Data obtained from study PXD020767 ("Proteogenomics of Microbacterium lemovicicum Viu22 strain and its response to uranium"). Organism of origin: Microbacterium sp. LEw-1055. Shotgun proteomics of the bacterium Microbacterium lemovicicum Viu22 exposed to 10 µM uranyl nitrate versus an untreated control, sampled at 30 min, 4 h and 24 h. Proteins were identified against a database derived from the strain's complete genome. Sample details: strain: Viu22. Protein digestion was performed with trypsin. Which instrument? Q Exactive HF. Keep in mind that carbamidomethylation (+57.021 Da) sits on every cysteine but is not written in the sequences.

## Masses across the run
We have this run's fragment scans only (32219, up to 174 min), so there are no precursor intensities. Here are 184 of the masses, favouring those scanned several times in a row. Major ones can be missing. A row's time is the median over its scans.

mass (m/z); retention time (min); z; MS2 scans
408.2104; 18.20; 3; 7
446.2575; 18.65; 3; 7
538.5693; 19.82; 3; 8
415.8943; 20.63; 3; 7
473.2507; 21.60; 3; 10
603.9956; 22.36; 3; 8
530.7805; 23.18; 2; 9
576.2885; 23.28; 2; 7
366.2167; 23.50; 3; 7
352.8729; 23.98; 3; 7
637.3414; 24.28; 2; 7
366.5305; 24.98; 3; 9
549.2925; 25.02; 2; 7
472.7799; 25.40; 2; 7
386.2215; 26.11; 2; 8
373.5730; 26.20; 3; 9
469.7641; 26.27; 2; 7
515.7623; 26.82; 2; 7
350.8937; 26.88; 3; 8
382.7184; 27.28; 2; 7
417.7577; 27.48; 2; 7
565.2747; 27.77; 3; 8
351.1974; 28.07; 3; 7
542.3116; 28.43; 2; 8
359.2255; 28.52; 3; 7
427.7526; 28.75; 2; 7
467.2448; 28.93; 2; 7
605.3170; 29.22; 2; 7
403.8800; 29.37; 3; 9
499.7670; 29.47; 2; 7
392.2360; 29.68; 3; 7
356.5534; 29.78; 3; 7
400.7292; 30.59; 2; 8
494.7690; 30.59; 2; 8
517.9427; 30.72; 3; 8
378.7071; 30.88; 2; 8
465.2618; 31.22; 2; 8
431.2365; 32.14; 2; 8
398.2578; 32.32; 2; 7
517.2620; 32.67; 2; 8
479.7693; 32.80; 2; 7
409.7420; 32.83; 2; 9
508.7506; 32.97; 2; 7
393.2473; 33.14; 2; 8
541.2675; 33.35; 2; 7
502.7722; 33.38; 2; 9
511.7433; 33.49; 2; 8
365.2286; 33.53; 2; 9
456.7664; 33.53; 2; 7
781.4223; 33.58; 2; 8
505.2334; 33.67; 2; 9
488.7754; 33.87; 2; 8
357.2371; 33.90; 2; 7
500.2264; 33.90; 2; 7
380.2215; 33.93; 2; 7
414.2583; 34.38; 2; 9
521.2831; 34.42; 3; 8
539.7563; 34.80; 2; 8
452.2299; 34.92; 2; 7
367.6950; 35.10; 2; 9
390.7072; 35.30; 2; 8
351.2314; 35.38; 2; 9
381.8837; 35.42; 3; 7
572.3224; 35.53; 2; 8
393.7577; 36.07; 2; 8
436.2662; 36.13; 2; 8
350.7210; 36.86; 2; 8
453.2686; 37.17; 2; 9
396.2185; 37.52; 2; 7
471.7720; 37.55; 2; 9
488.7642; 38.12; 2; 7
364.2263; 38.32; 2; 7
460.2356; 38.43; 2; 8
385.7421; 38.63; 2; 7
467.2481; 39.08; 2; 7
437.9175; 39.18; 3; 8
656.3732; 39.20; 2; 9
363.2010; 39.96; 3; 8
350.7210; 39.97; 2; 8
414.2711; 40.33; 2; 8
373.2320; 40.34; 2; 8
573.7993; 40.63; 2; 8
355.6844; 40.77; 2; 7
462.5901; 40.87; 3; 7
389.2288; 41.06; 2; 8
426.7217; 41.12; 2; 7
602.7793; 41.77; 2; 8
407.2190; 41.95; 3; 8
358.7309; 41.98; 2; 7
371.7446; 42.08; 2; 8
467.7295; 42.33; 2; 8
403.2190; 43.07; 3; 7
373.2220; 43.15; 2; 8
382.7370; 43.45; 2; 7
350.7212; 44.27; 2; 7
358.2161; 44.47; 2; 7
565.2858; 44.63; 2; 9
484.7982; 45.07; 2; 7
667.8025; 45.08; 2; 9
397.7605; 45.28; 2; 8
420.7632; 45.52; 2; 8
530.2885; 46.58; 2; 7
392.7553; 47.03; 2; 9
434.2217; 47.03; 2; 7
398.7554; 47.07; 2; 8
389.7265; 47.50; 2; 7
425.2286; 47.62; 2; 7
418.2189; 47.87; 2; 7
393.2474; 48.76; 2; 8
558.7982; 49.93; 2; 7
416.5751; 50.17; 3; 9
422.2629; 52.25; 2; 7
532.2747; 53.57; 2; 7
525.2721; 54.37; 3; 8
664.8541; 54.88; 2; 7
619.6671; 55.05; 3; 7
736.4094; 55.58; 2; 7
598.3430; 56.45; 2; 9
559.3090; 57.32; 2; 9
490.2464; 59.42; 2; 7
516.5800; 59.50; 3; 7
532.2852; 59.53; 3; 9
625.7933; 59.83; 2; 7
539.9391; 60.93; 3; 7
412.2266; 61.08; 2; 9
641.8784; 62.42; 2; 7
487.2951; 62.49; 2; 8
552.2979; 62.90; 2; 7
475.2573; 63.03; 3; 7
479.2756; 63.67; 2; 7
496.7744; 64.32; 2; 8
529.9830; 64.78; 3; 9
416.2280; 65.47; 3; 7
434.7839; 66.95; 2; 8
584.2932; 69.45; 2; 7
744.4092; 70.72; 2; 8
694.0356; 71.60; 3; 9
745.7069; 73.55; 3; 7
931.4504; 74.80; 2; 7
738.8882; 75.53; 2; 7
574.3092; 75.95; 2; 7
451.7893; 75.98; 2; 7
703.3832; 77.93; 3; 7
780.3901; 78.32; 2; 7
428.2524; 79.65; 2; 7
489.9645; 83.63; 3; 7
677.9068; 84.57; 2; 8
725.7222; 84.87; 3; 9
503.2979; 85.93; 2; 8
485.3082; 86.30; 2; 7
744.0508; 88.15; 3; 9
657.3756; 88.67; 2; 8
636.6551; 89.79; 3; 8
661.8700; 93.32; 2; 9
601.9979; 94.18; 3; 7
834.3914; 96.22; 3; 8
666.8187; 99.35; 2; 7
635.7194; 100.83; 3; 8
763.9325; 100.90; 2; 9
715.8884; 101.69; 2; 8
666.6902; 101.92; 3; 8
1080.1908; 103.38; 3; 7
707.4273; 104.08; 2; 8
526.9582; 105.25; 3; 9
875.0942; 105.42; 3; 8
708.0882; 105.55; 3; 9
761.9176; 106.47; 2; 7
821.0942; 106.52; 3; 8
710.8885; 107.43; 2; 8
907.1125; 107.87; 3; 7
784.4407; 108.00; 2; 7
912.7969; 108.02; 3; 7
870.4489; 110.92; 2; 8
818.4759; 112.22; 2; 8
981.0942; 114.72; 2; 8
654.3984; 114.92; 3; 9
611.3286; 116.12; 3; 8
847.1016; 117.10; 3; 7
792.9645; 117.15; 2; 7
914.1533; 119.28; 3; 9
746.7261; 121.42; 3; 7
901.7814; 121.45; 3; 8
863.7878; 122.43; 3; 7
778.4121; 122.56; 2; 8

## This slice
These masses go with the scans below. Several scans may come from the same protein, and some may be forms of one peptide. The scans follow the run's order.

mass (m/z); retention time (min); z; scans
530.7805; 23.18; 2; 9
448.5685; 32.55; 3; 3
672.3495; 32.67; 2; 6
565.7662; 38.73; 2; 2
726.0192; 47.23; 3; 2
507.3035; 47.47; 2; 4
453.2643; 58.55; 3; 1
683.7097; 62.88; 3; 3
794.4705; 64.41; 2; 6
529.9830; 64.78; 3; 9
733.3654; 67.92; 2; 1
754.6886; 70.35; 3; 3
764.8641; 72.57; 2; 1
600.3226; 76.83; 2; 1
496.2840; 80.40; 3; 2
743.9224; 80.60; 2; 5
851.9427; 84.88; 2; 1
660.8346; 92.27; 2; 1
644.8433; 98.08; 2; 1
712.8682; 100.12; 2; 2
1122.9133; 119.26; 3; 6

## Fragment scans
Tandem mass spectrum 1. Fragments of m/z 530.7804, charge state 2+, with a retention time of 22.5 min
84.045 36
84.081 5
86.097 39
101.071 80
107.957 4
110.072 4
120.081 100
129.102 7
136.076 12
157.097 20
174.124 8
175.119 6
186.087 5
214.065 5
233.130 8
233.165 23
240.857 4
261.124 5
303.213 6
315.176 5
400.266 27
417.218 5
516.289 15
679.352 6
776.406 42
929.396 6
Peak labels: 175.119 y1 +R, 417.218 y3 +NQ, 516.289 y4 +V, 679.352 y5 +Y, 776.406 y6 +P, 157.097 b2 +VG, 129.102 a2, 84.045 imm. Q-NH3, 101.071 imm. Q, 136.076 imm. Y
Call: VGQPYVNQR
Est. probability: 99%
Source protein: Small ribosomal subunit protein uS2 (rpsB, A0A147EVH8, Microbacterium testaceum)

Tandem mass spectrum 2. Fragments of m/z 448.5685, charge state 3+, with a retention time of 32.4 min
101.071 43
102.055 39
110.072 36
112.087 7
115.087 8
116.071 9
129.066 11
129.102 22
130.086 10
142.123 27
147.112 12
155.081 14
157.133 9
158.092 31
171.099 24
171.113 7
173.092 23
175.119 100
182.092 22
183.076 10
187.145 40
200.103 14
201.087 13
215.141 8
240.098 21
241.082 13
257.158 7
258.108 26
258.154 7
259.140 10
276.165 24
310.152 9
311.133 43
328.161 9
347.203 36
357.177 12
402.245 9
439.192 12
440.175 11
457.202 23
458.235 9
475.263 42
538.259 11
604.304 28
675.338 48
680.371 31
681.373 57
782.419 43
Peak labels: 175.119 y1 +R, 276.165 y2 +T, 347.203 y3 +A, 475.263 y4 +Q, 604.304 y5 +E, 675.338 y6 +A, 200.103 b2 +QA, 328.161 b3 +Q, 457.202 b4 +E, 158.092 y1-NH3, 258.154 y2-H2O, 259.140 y2-NH3, 458.235 y4-NH3, 182.092 b2-H2O, 183.076 b2-NH3, 310.152 b3-H2O, 311.133 b3-NH3, 439.192 b4-H2O, 440.175 b4-NH3, 538.259 b5-H2O, 101.071 a1, 155.081 int AT-H2O, 173.092 int AT, 201.087 int AE, 240.098 int QE-H2O, 258.108 int QE, 357.177 int QEV, 102.055 imm. E, 112.087 imm. R-NH3
Call: QAQEVIAEQATR
Est. probability: 75%
Lower-ranked matches: QAQEVLAEQATR (20%)
Source protein: Small ribosomal subunit protein uS2 (rpsB, A0A147EVH8, Microbacterium testaceum)

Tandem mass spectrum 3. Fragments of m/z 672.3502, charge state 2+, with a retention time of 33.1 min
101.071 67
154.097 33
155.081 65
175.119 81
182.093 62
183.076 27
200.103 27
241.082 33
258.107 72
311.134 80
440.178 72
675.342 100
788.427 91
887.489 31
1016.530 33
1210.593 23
Peak labels: 175.119 y1 +R, 675.342 y6, 788.427 y7 +I, 887.489 y8 +V, 1016.530 y9 +E, 200.103 b2 +QA, 182.093 b2-H2O, 183.076 b2-NH3, 311.134 b3-NH3, 440.178 b4-NH3, 101.071 a1, 258.107 int QE
Call: QAQEVIAEQATR
Est. probability: 75%
Lower-ranked matches: QAQEVLAEQATR (20%)
Source protein: Small ribosomal subunit protein uS2 (rpsB, A0A147EVH8, Microbacterium testaceum)

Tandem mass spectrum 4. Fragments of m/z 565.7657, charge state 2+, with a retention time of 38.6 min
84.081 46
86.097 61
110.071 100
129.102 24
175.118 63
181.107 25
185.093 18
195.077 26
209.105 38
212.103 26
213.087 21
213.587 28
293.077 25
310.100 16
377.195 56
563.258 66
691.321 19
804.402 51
Peak labels: 175.118 y1 +R, 377.195 y3 +MA, 563.258 y5 +AD, 691.321 y6 +Q, 804.402 y7 +L, 212.103 b2 +NP, 195.077 b2-NH3, 310.100 b3-NH3, 185.093 int PD-CO, 213.087 int PD, 86.097 imm. L/I
Call: NPDLQADMAR
Est. probability: 99%
Source protein: LLM class F420-dependent oxidoreductase (MTE01_22860, A0A4Y3QMK4, Microbacterium testaceum)

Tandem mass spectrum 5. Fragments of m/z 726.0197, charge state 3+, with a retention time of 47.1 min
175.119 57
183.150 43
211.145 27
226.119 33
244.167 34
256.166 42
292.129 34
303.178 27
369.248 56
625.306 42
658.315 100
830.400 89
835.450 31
Peak labels: 175.119 y1 +R, 303.178 y2 +Q, 658.315 y5 +PEE, 830.400 y7 +AT, 625.306 b6, 835.450 b8 +PL, 183.150 int PL-CO, 211.145 int PL, 226.119 int PQ, 292.129 int QY
Call: GDARPQPLYGQYATPEEQR
Est. probability: 90%

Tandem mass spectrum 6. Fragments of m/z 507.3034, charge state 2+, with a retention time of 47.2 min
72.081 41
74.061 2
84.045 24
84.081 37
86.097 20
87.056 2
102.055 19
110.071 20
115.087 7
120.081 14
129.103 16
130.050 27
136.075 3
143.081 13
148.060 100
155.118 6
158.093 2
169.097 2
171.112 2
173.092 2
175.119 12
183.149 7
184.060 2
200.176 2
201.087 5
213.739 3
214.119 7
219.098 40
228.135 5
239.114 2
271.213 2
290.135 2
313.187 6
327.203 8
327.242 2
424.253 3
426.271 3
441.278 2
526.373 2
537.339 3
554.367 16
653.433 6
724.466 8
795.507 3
Peak labels: 148.060 y1 +E, 219.098 y2 +A, 290.135 y3 +A, 327.242 b3 +KVV, 441.278 b4 +N, 554.367 b5 +I, 653.433 b6 +V, 724.466 b7 +A, 795.507 b8 +A, 130.050 y1-H2O, 201.087 y2-H2O, 424.253 b4-NH3, 537.339 b5-NH3, 200.176 a2, 526.373 a5, 115.087 int AA-CO, 143.081 int AA, 171.112 int VA, 214.119 int VN, 228.135 int NI, 313.187 int VVN, 327.203 int VNI, 426.271 int VVNI, 72.081 imm. V, 84.045 imm. E-H2O, 84.081 imm. K-NH3, 86.097 imm. L/I, 87.056 imm. N, 102.055 imm. E
Call: KVVNIVAAAE
Est. probability: 99%
Source protein: 50S ribosomal protein L27 (rpmA, A0ACD4B9R4, Microbacterium maritypicum)

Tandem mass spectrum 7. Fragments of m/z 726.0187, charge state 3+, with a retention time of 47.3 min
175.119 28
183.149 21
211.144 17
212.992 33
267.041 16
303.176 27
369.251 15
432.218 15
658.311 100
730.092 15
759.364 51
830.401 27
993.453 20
Same precursor as scan 5 and at about the same time. Shared peaks include scan 5's y1, y2, y5 and y7.
Peak labels: 175.119 y1 +R, 303.176 y2 +Q, 432.218 y3 +E, 658.311 y5 +PE, 759.364 y6 +T, 830.401 y7 +A, 993.453 y8 +Y, 183.149 int PL-CO, 211.144 int PL
Call: GDARPQPLYGQYATPEEQR
Est. probability: 90%

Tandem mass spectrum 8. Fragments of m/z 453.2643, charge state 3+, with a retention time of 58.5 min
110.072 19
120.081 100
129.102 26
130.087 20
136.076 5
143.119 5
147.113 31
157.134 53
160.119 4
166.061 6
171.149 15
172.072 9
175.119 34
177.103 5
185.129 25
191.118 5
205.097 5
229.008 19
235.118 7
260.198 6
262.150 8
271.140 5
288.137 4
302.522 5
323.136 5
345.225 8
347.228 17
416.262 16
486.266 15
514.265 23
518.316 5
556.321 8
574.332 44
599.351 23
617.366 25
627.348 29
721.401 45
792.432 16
Peak labels: nothing assigned
Call: unassigned
A peptide near this m/z would explain some peaks: LAFGTAGLR, 2+, precursor 453.26. Ions: 175.119 y1, 185.129 b2, 345.225 y3, 416.262 y4, 574.332 y6, 721.401 y7, 792.432 y8

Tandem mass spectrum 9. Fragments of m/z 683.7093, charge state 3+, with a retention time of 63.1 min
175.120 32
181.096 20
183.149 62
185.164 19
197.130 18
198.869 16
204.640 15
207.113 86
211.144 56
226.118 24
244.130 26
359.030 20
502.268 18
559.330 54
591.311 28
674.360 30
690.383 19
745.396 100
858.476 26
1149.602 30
Peak labels: 175.120 y1 +R, 559.330 y4 +KQQ, 674.360 y5 +D, 745.396 y6 +A, 858.476 y7 +I, 1149.602 y9 +YQ, 591.311 b5, 690.383 b6 +V, 207.113 a2, 183.149 int PI-CO, 197.130 int VP, 211.144 int PI, 244.130 int DK, 502.268 int PIYQ
Call: AYDKLVPIYQIADKQQR
Est. probability: 99%

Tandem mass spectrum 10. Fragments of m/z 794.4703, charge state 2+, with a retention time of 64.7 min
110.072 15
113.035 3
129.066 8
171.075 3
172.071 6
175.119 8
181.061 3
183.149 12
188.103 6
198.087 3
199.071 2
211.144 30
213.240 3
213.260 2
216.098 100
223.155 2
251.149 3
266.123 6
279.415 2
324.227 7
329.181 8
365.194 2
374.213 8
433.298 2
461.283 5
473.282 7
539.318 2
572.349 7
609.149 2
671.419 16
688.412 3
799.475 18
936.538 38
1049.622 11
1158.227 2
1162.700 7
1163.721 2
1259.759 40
Peak labels: 175.119 y1 +R, 374.213 y3 +AQ, 473.282 y4 +V, 572.349 y5 +V, 671.419 y6 +V, 799.475 y7 +Q, 936.538 y8 +H, 1049.622 y9 +I, 1162.700 y10 +L, 1259.759 y11 +P, 216.098 b2 +TN, 329.181 b3 +I, 539.318 b5 +PL, 198.087 b2-H2O, 199.071 b2-NH3, 188.103 a2, 183.149 int IP-CO, 211.144 int IP, 223.155 int IH-CO, 251.149 int IH, 266.123 int HQ, 324.227 int IPL, 365.194 int HQV, 461.283 int PLIH, 688.412 int PLIHQV, 110.072 imm. H
Call: TNIPLIHQVVVAQR
Est. probability: 99%
Source protein: Large ribosomal subunit protein uL4 (rplD, A0A147F4Z1, Microbacterium testaceum)

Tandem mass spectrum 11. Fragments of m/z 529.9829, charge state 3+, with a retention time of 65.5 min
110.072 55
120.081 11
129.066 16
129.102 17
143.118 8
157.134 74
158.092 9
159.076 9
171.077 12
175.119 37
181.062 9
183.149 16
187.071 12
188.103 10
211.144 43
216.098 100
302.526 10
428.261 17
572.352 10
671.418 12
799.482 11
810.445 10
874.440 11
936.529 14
The same neutral mass as scan 10, at another charge. The peaks in common include that scan's b2, y1, y5, y6, y7 and y8.
Peak labels: 175.119 y1 +R, 572.352 y5, 671.418 y6 +V, 799.482 y7 +Q, 936.529 y8 +H, 216.098 b2 +TN, 158.092 y1-NH3, 188.103 a2, 183.149 int IP-CO, 211.144 int IP, 110.072 imm. H
Call: TNIPLIHQVVVAQR
Est. probability: 90%
Source protein: Large ribosomal subunit protein uL4 (rplD, A0A147F4Z1, Microbacterium testaceum)

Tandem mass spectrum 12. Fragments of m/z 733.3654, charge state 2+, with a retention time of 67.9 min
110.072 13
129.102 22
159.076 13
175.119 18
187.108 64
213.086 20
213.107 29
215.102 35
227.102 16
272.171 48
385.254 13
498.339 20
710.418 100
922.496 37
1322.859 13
Peak labels: 175.119 y1 +R, 272.171 y2 +P, 385.254 y3 +I, 498.339 y4 +L, 710.418 y6 +PD, 922.496 y8 +PD, 215.102 b2 +DV, 187.108 a2, 159.076 int GT, 213.086 int PD
Call: DVGTGNPDPDLIPR
Est. probability: 99%

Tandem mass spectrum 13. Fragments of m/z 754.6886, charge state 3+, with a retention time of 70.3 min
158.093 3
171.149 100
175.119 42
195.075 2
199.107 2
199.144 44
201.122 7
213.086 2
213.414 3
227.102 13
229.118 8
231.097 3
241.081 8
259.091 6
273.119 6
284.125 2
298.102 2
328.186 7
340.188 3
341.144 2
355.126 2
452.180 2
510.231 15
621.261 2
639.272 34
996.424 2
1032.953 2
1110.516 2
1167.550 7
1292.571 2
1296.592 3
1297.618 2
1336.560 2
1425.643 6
Peak labels: 175.119 y1 +R, 510.231 y4 +GYD, 639.272 y5 +E, 996.424 y8 +LED, 199.144 b2 +VV, 328.186 b3 +E, 158.093 y1-NH3, 273.119 y2-NH3, 621.261 y5-H2O, 171.149 a2, 199.107 int PE-CO, 201.122 int VE-CO, 227.102 int PE, 229.118 int VE, 231.097 int EE-CO, 241.081 int EE-H2O, 259.091 int EE, 284.125 int GPE, 340.188 int PEL, 341.144 int EGGP
Call: VVEEGGPELAERLEDEGYDR
Est. probability: 90%

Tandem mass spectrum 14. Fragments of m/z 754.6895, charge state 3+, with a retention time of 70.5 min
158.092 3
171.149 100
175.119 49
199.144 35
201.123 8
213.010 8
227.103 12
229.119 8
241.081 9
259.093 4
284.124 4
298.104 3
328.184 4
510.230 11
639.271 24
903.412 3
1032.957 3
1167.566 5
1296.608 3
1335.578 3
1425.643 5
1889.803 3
The same precursor as scan 13 and at about the same time. Recurring here: that scan's b2, b3, y1, y4 and y5.
Peak labels: 175.119 y1 +R, 510.230 y4 +GYD, 639.271 y5 +E, 903.412 y16 2+, 199.144 b2 +VV, 328.184 b3 +E, 158.092 y1-NH3, 1335.578 y11-NH3, 171.149 a2, 201.123 int VE-CO, 227.103 int PE, 229.119 int VE, 241.081 int EE-H2O, 259.093 int EE, 284.124 int GPE
Call: VVEEGGPELAERLEDEGYDR
Est. probability: 90%

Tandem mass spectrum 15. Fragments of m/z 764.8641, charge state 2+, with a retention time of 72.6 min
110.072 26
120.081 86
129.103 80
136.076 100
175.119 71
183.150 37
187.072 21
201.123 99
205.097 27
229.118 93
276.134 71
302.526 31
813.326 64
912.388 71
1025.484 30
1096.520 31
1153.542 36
Peak labels: 175.119 y1 +R, 813.326 y6, 912.388 y7 +V, 1025.484 y8 +L, 1096.520 y9 +A, 1153.542 y10 +G, 229.118 b2 +VE, 201.123 a2, 205.097 int FG, 276.134 int FGA, 120.081 imm. F, 136.076 imm. Y
Call: VEFGALVNCNSYR
Est. probability: 99%
Source protein: LLM class F420-dependent oxidoreductase (MTE01_22860, A0A4Y3QMK4, Microbacterium testaceum)

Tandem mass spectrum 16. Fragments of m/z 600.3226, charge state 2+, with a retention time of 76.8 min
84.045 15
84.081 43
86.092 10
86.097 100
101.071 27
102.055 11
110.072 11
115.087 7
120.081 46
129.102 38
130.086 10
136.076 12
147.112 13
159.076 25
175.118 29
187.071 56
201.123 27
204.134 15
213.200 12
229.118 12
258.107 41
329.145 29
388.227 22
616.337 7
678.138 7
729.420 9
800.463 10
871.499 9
Peak labels: 175.118 y1 +R, 388.227 y4 +AAA, 616.337 y6 +LD, 729.420 y7 +L, 800.463 y8 +A, 871.499 y9 +A, 187.071 b2 +DA, 258.107 b3 +A, 329.145 b4 +A, 159.076 a2, 201.123 int LD-CO, 229.118 int LD, 86.097 imm. L/I
Call: DAAAAALLDAAAR
Est. probability: 99%

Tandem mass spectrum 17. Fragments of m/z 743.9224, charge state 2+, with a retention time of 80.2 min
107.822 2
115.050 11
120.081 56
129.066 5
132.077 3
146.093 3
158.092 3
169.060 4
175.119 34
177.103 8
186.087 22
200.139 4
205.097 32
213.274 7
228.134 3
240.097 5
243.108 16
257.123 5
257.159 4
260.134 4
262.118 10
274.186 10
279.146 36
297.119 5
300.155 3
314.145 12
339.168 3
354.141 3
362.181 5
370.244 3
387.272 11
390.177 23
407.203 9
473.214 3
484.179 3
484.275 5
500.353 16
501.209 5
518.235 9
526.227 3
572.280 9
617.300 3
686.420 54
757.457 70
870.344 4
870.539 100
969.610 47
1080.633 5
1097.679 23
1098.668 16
Peak labels: 175.119 y1 +R, 274.186 y2 +V, 387.272 y3 +I, 500.353 y4 +I, 686.420 y6 +GE, 757.457 y7 +A, 870.539 y8 +L, 969.610 y9 +V, 1097.679 y10 +Q, 205.097 b2 +FG, 262.118 b3 +G, 390.177 b4 +Q, 518.235 b5 +Q, 617.300 b6 +V, 158.092 y1-NH3, 257.159 y2-NH3, 370.244 y3-NH3, 1080.633 y10-NH3, 501.209 b5-NH3, 177.103 a2, 362.181 a4, 115.050 int GG, 129.066 int AG, 186.087 int GQ, 200.139 int QV-CO, 228.134 int QV, 243.108 int GGQ, 257.123 int QQ, 300.155 int GEI, 314.145 int GQQ, 120.081 imm. F
Call: FGGQQVLAGEIIVR
Est. probability: 99%
Source protein: 50S ribosomal protein L27 (rpmA, A0ACD4B9R4, Microbacterium maritypicum)

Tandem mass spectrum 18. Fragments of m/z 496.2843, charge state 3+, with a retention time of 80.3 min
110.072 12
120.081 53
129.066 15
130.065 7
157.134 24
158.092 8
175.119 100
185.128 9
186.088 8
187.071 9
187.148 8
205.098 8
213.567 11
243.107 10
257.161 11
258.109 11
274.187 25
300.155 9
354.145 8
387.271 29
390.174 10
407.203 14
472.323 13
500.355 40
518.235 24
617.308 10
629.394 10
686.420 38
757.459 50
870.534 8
Same neutral mass as scan 17, at another charge and at about the same time. Recurring here: scan 17's b6, y1, y2, y3, y4, y6, y7 and y8.
Peak labels: 175.119 y1 +R, 274.187 y2 +V, 387.271 y3 +I, 500.355 y4 +I, 629.394 y5 +E, 686.420 y6 +G, 757.459 y7 +A, 870.534 y8 +L, 205.098 b2 +FG, 390.174 b4 +GQ, 518.235 b5 +Q, 617.308 b6 +V, 158.092 y1-NH3, 257.161 y2-NH3, 129.066 int AG, 157.134 int LA-CO, 185.128 int LA, 186.088 int GQ, 187.071 int GE, 243.107 int GGQ, 258.109 int AGE, 300.155 int GEI, 120.081 imm. F
Call: FGGQQVLAGEIIVR
Est. probability: 99%
Source protein: 50S ribosomal protein L27 (rpmA, A0ACD4B9R4, Microbacterium maritypicum)

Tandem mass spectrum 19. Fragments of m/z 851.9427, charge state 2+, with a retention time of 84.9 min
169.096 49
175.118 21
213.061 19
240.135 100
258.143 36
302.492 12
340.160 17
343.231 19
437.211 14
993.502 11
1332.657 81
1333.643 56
Peak labels: 175.118 y1 +R, 437.211 y3 +FD, 993.502 y9, 1332.657 y13, 258.143 b3 +VSA, 169.096 b2-H2O, 240.135 b3-H2O, 340.160 int PGGQ
Call: VSALPGGQTGLGIDFDR
Est. probability: 90%

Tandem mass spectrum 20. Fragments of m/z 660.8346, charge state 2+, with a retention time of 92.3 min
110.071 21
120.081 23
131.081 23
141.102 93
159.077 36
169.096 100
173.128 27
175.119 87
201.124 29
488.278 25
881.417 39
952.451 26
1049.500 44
Peak labels: 175.119 y1 +R, 488.278 y4 +EIA, 881.417 y7 +MFD, 952.451 y8 +A, 1049.500 y9 +P, 159.077 b2 +SA, 131.081 a2, 141.102 int PA-CO, 169.096 int PA, 120.081 imm. F
Call: SALPAMFDEIAR
Est. probability: 99%
Source protein: FAD-linked oxidase (RSA3_09730, A0A147F750, Microbacterium testaceum)

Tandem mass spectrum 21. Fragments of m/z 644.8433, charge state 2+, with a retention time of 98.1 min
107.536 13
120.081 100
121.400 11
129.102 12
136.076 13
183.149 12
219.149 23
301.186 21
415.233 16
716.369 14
Peak labels: 301.186 y3 +PGK, 415.233 y4 +N, 716.369 y7 +GIM, 129.102 y1-H2O, 219.149 a2, 120.081 imm. F
Call: VFDPLGIMNPGK picked at isotope +1
Est. probability: 90%

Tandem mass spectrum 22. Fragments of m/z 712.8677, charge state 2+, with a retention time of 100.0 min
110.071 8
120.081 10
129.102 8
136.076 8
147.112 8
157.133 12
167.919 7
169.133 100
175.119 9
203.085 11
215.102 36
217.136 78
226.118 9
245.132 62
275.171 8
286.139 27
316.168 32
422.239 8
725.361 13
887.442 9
Peak labels: 147.112 y1 +K, 275.171 y3 +AG, 422.239 y4 +F, 725.361 y7 +TMA, 245.132 b2 +LM, 316.168 b3 +A, 129.102 y1-H2O, 217.136 a2, 203.085 int MA, 286.139 int LDG, 120.081 imm. F
Call: LMALDGVTMAFAGK
Est. probability: 90%

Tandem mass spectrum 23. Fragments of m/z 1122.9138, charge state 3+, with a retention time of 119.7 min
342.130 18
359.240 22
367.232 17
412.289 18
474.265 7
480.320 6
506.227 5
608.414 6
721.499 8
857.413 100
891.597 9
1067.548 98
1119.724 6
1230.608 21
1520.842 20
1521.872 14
Peak labels: 359.240 y3 +AIR, 474.265 y4 +D, 857.413 y8, 1067.548 y10 +PI, 1230.608 y11 +Y, 412.289 b4, 608.414 b6 +PV, 721.499 b7 +I, 891.597 b9 +GI, 1119.724 b11 +LD, 1520.842 b15, 342.130 int PDE, 367.232 int GIPV, 480.320 int PVIGI
Call: KLGIPVIGILDTNADPDEFQYPIPGNDDAIR
Est. probability: 90%
Source protein: Small ribosomal subunit protein uS2 (rpsB, A0A147EVH8, Microbacterium testaceum)

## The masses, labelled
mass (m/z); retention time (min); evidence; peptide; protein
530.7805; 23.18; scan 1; VGQPYVNQR; rpsB
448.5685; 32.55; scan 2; QAQEVIAEQATR (I or L uncertain); rpsB
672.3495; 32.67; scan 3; QAQEVIAEQATR (I or L uncertain); rpsB
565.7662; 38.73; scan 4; NPDLQADMAR; LLM class F420-dependent oxidoreductase (A0A4Y3QMK4)
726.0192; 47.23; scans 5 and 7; GDARPQPLYGQYATPEEQR; -
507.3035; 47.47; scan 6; KVVNIVAAAE; rpmA
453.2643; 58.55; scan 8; unassigned; -
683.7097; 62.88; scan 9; AYDKLVPIYQIADKQQR; -
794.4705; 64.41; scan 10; TNIPLIHQVVVAQR; rplD
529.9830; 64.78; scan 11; TNIPLIHQVVVAQR; rplD
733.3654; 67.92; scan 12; DVGTGNPDPDLIPR; -
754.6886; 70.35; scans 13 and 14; VVEEGGPELAERLEDEGYDR; -
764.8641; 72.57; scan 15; VEFGALVNCNSYR; LLM class F420-dependent oxidoreductase (A0A4Y3QMK4)
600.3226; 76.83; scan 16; DAAAAALLDAAAR; -
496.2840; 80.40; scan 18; FGGQQVLAGEIIVR; rpmA
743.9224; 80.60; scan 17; FGGQQVLAGEIIVR; rpmA
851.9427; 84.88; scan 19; VSALPGGQTGLGIDFDR; -
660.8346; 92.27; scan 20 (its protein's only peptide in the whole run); SALPAMFDEIAR; FAD-linked oxidase (A0A147F750) (rests on one peptide)
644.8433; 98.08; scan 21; VFDPLGIMNPGK picked at isotope +1; -
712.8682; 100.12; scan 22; LMALDGVTMAFAGK; -
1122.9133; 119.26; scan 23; KLGIPVIGILDTNADPDEFQYPIPGNDDAIR; rpsB

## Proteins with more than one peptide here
- Scans 1, 2, 3 and 23: 3 peptides of Small ribosomal subunit protein uS2 (rpsB, A0A147EVH8, Microbacterium testaceum). These scans cover residues 75-95 and 179-209 of its 301 residues.
- Scans 4 and 15: 2 peptides of LLM class F420-dependent oxidoreductase (MTE01_22860, A0A4Y3QMK4, Microbacterium testaceum). These scans cover residues 72-94 of its 265 residues.
- Scans 6, 17 and 18: 2 peptides of 50S ribosomal protein L27 (rpmA, A0ACD4B9R4, Microbacterium maritypicum). These scans cover residues 26-39 and 76-85 of its 85 residues.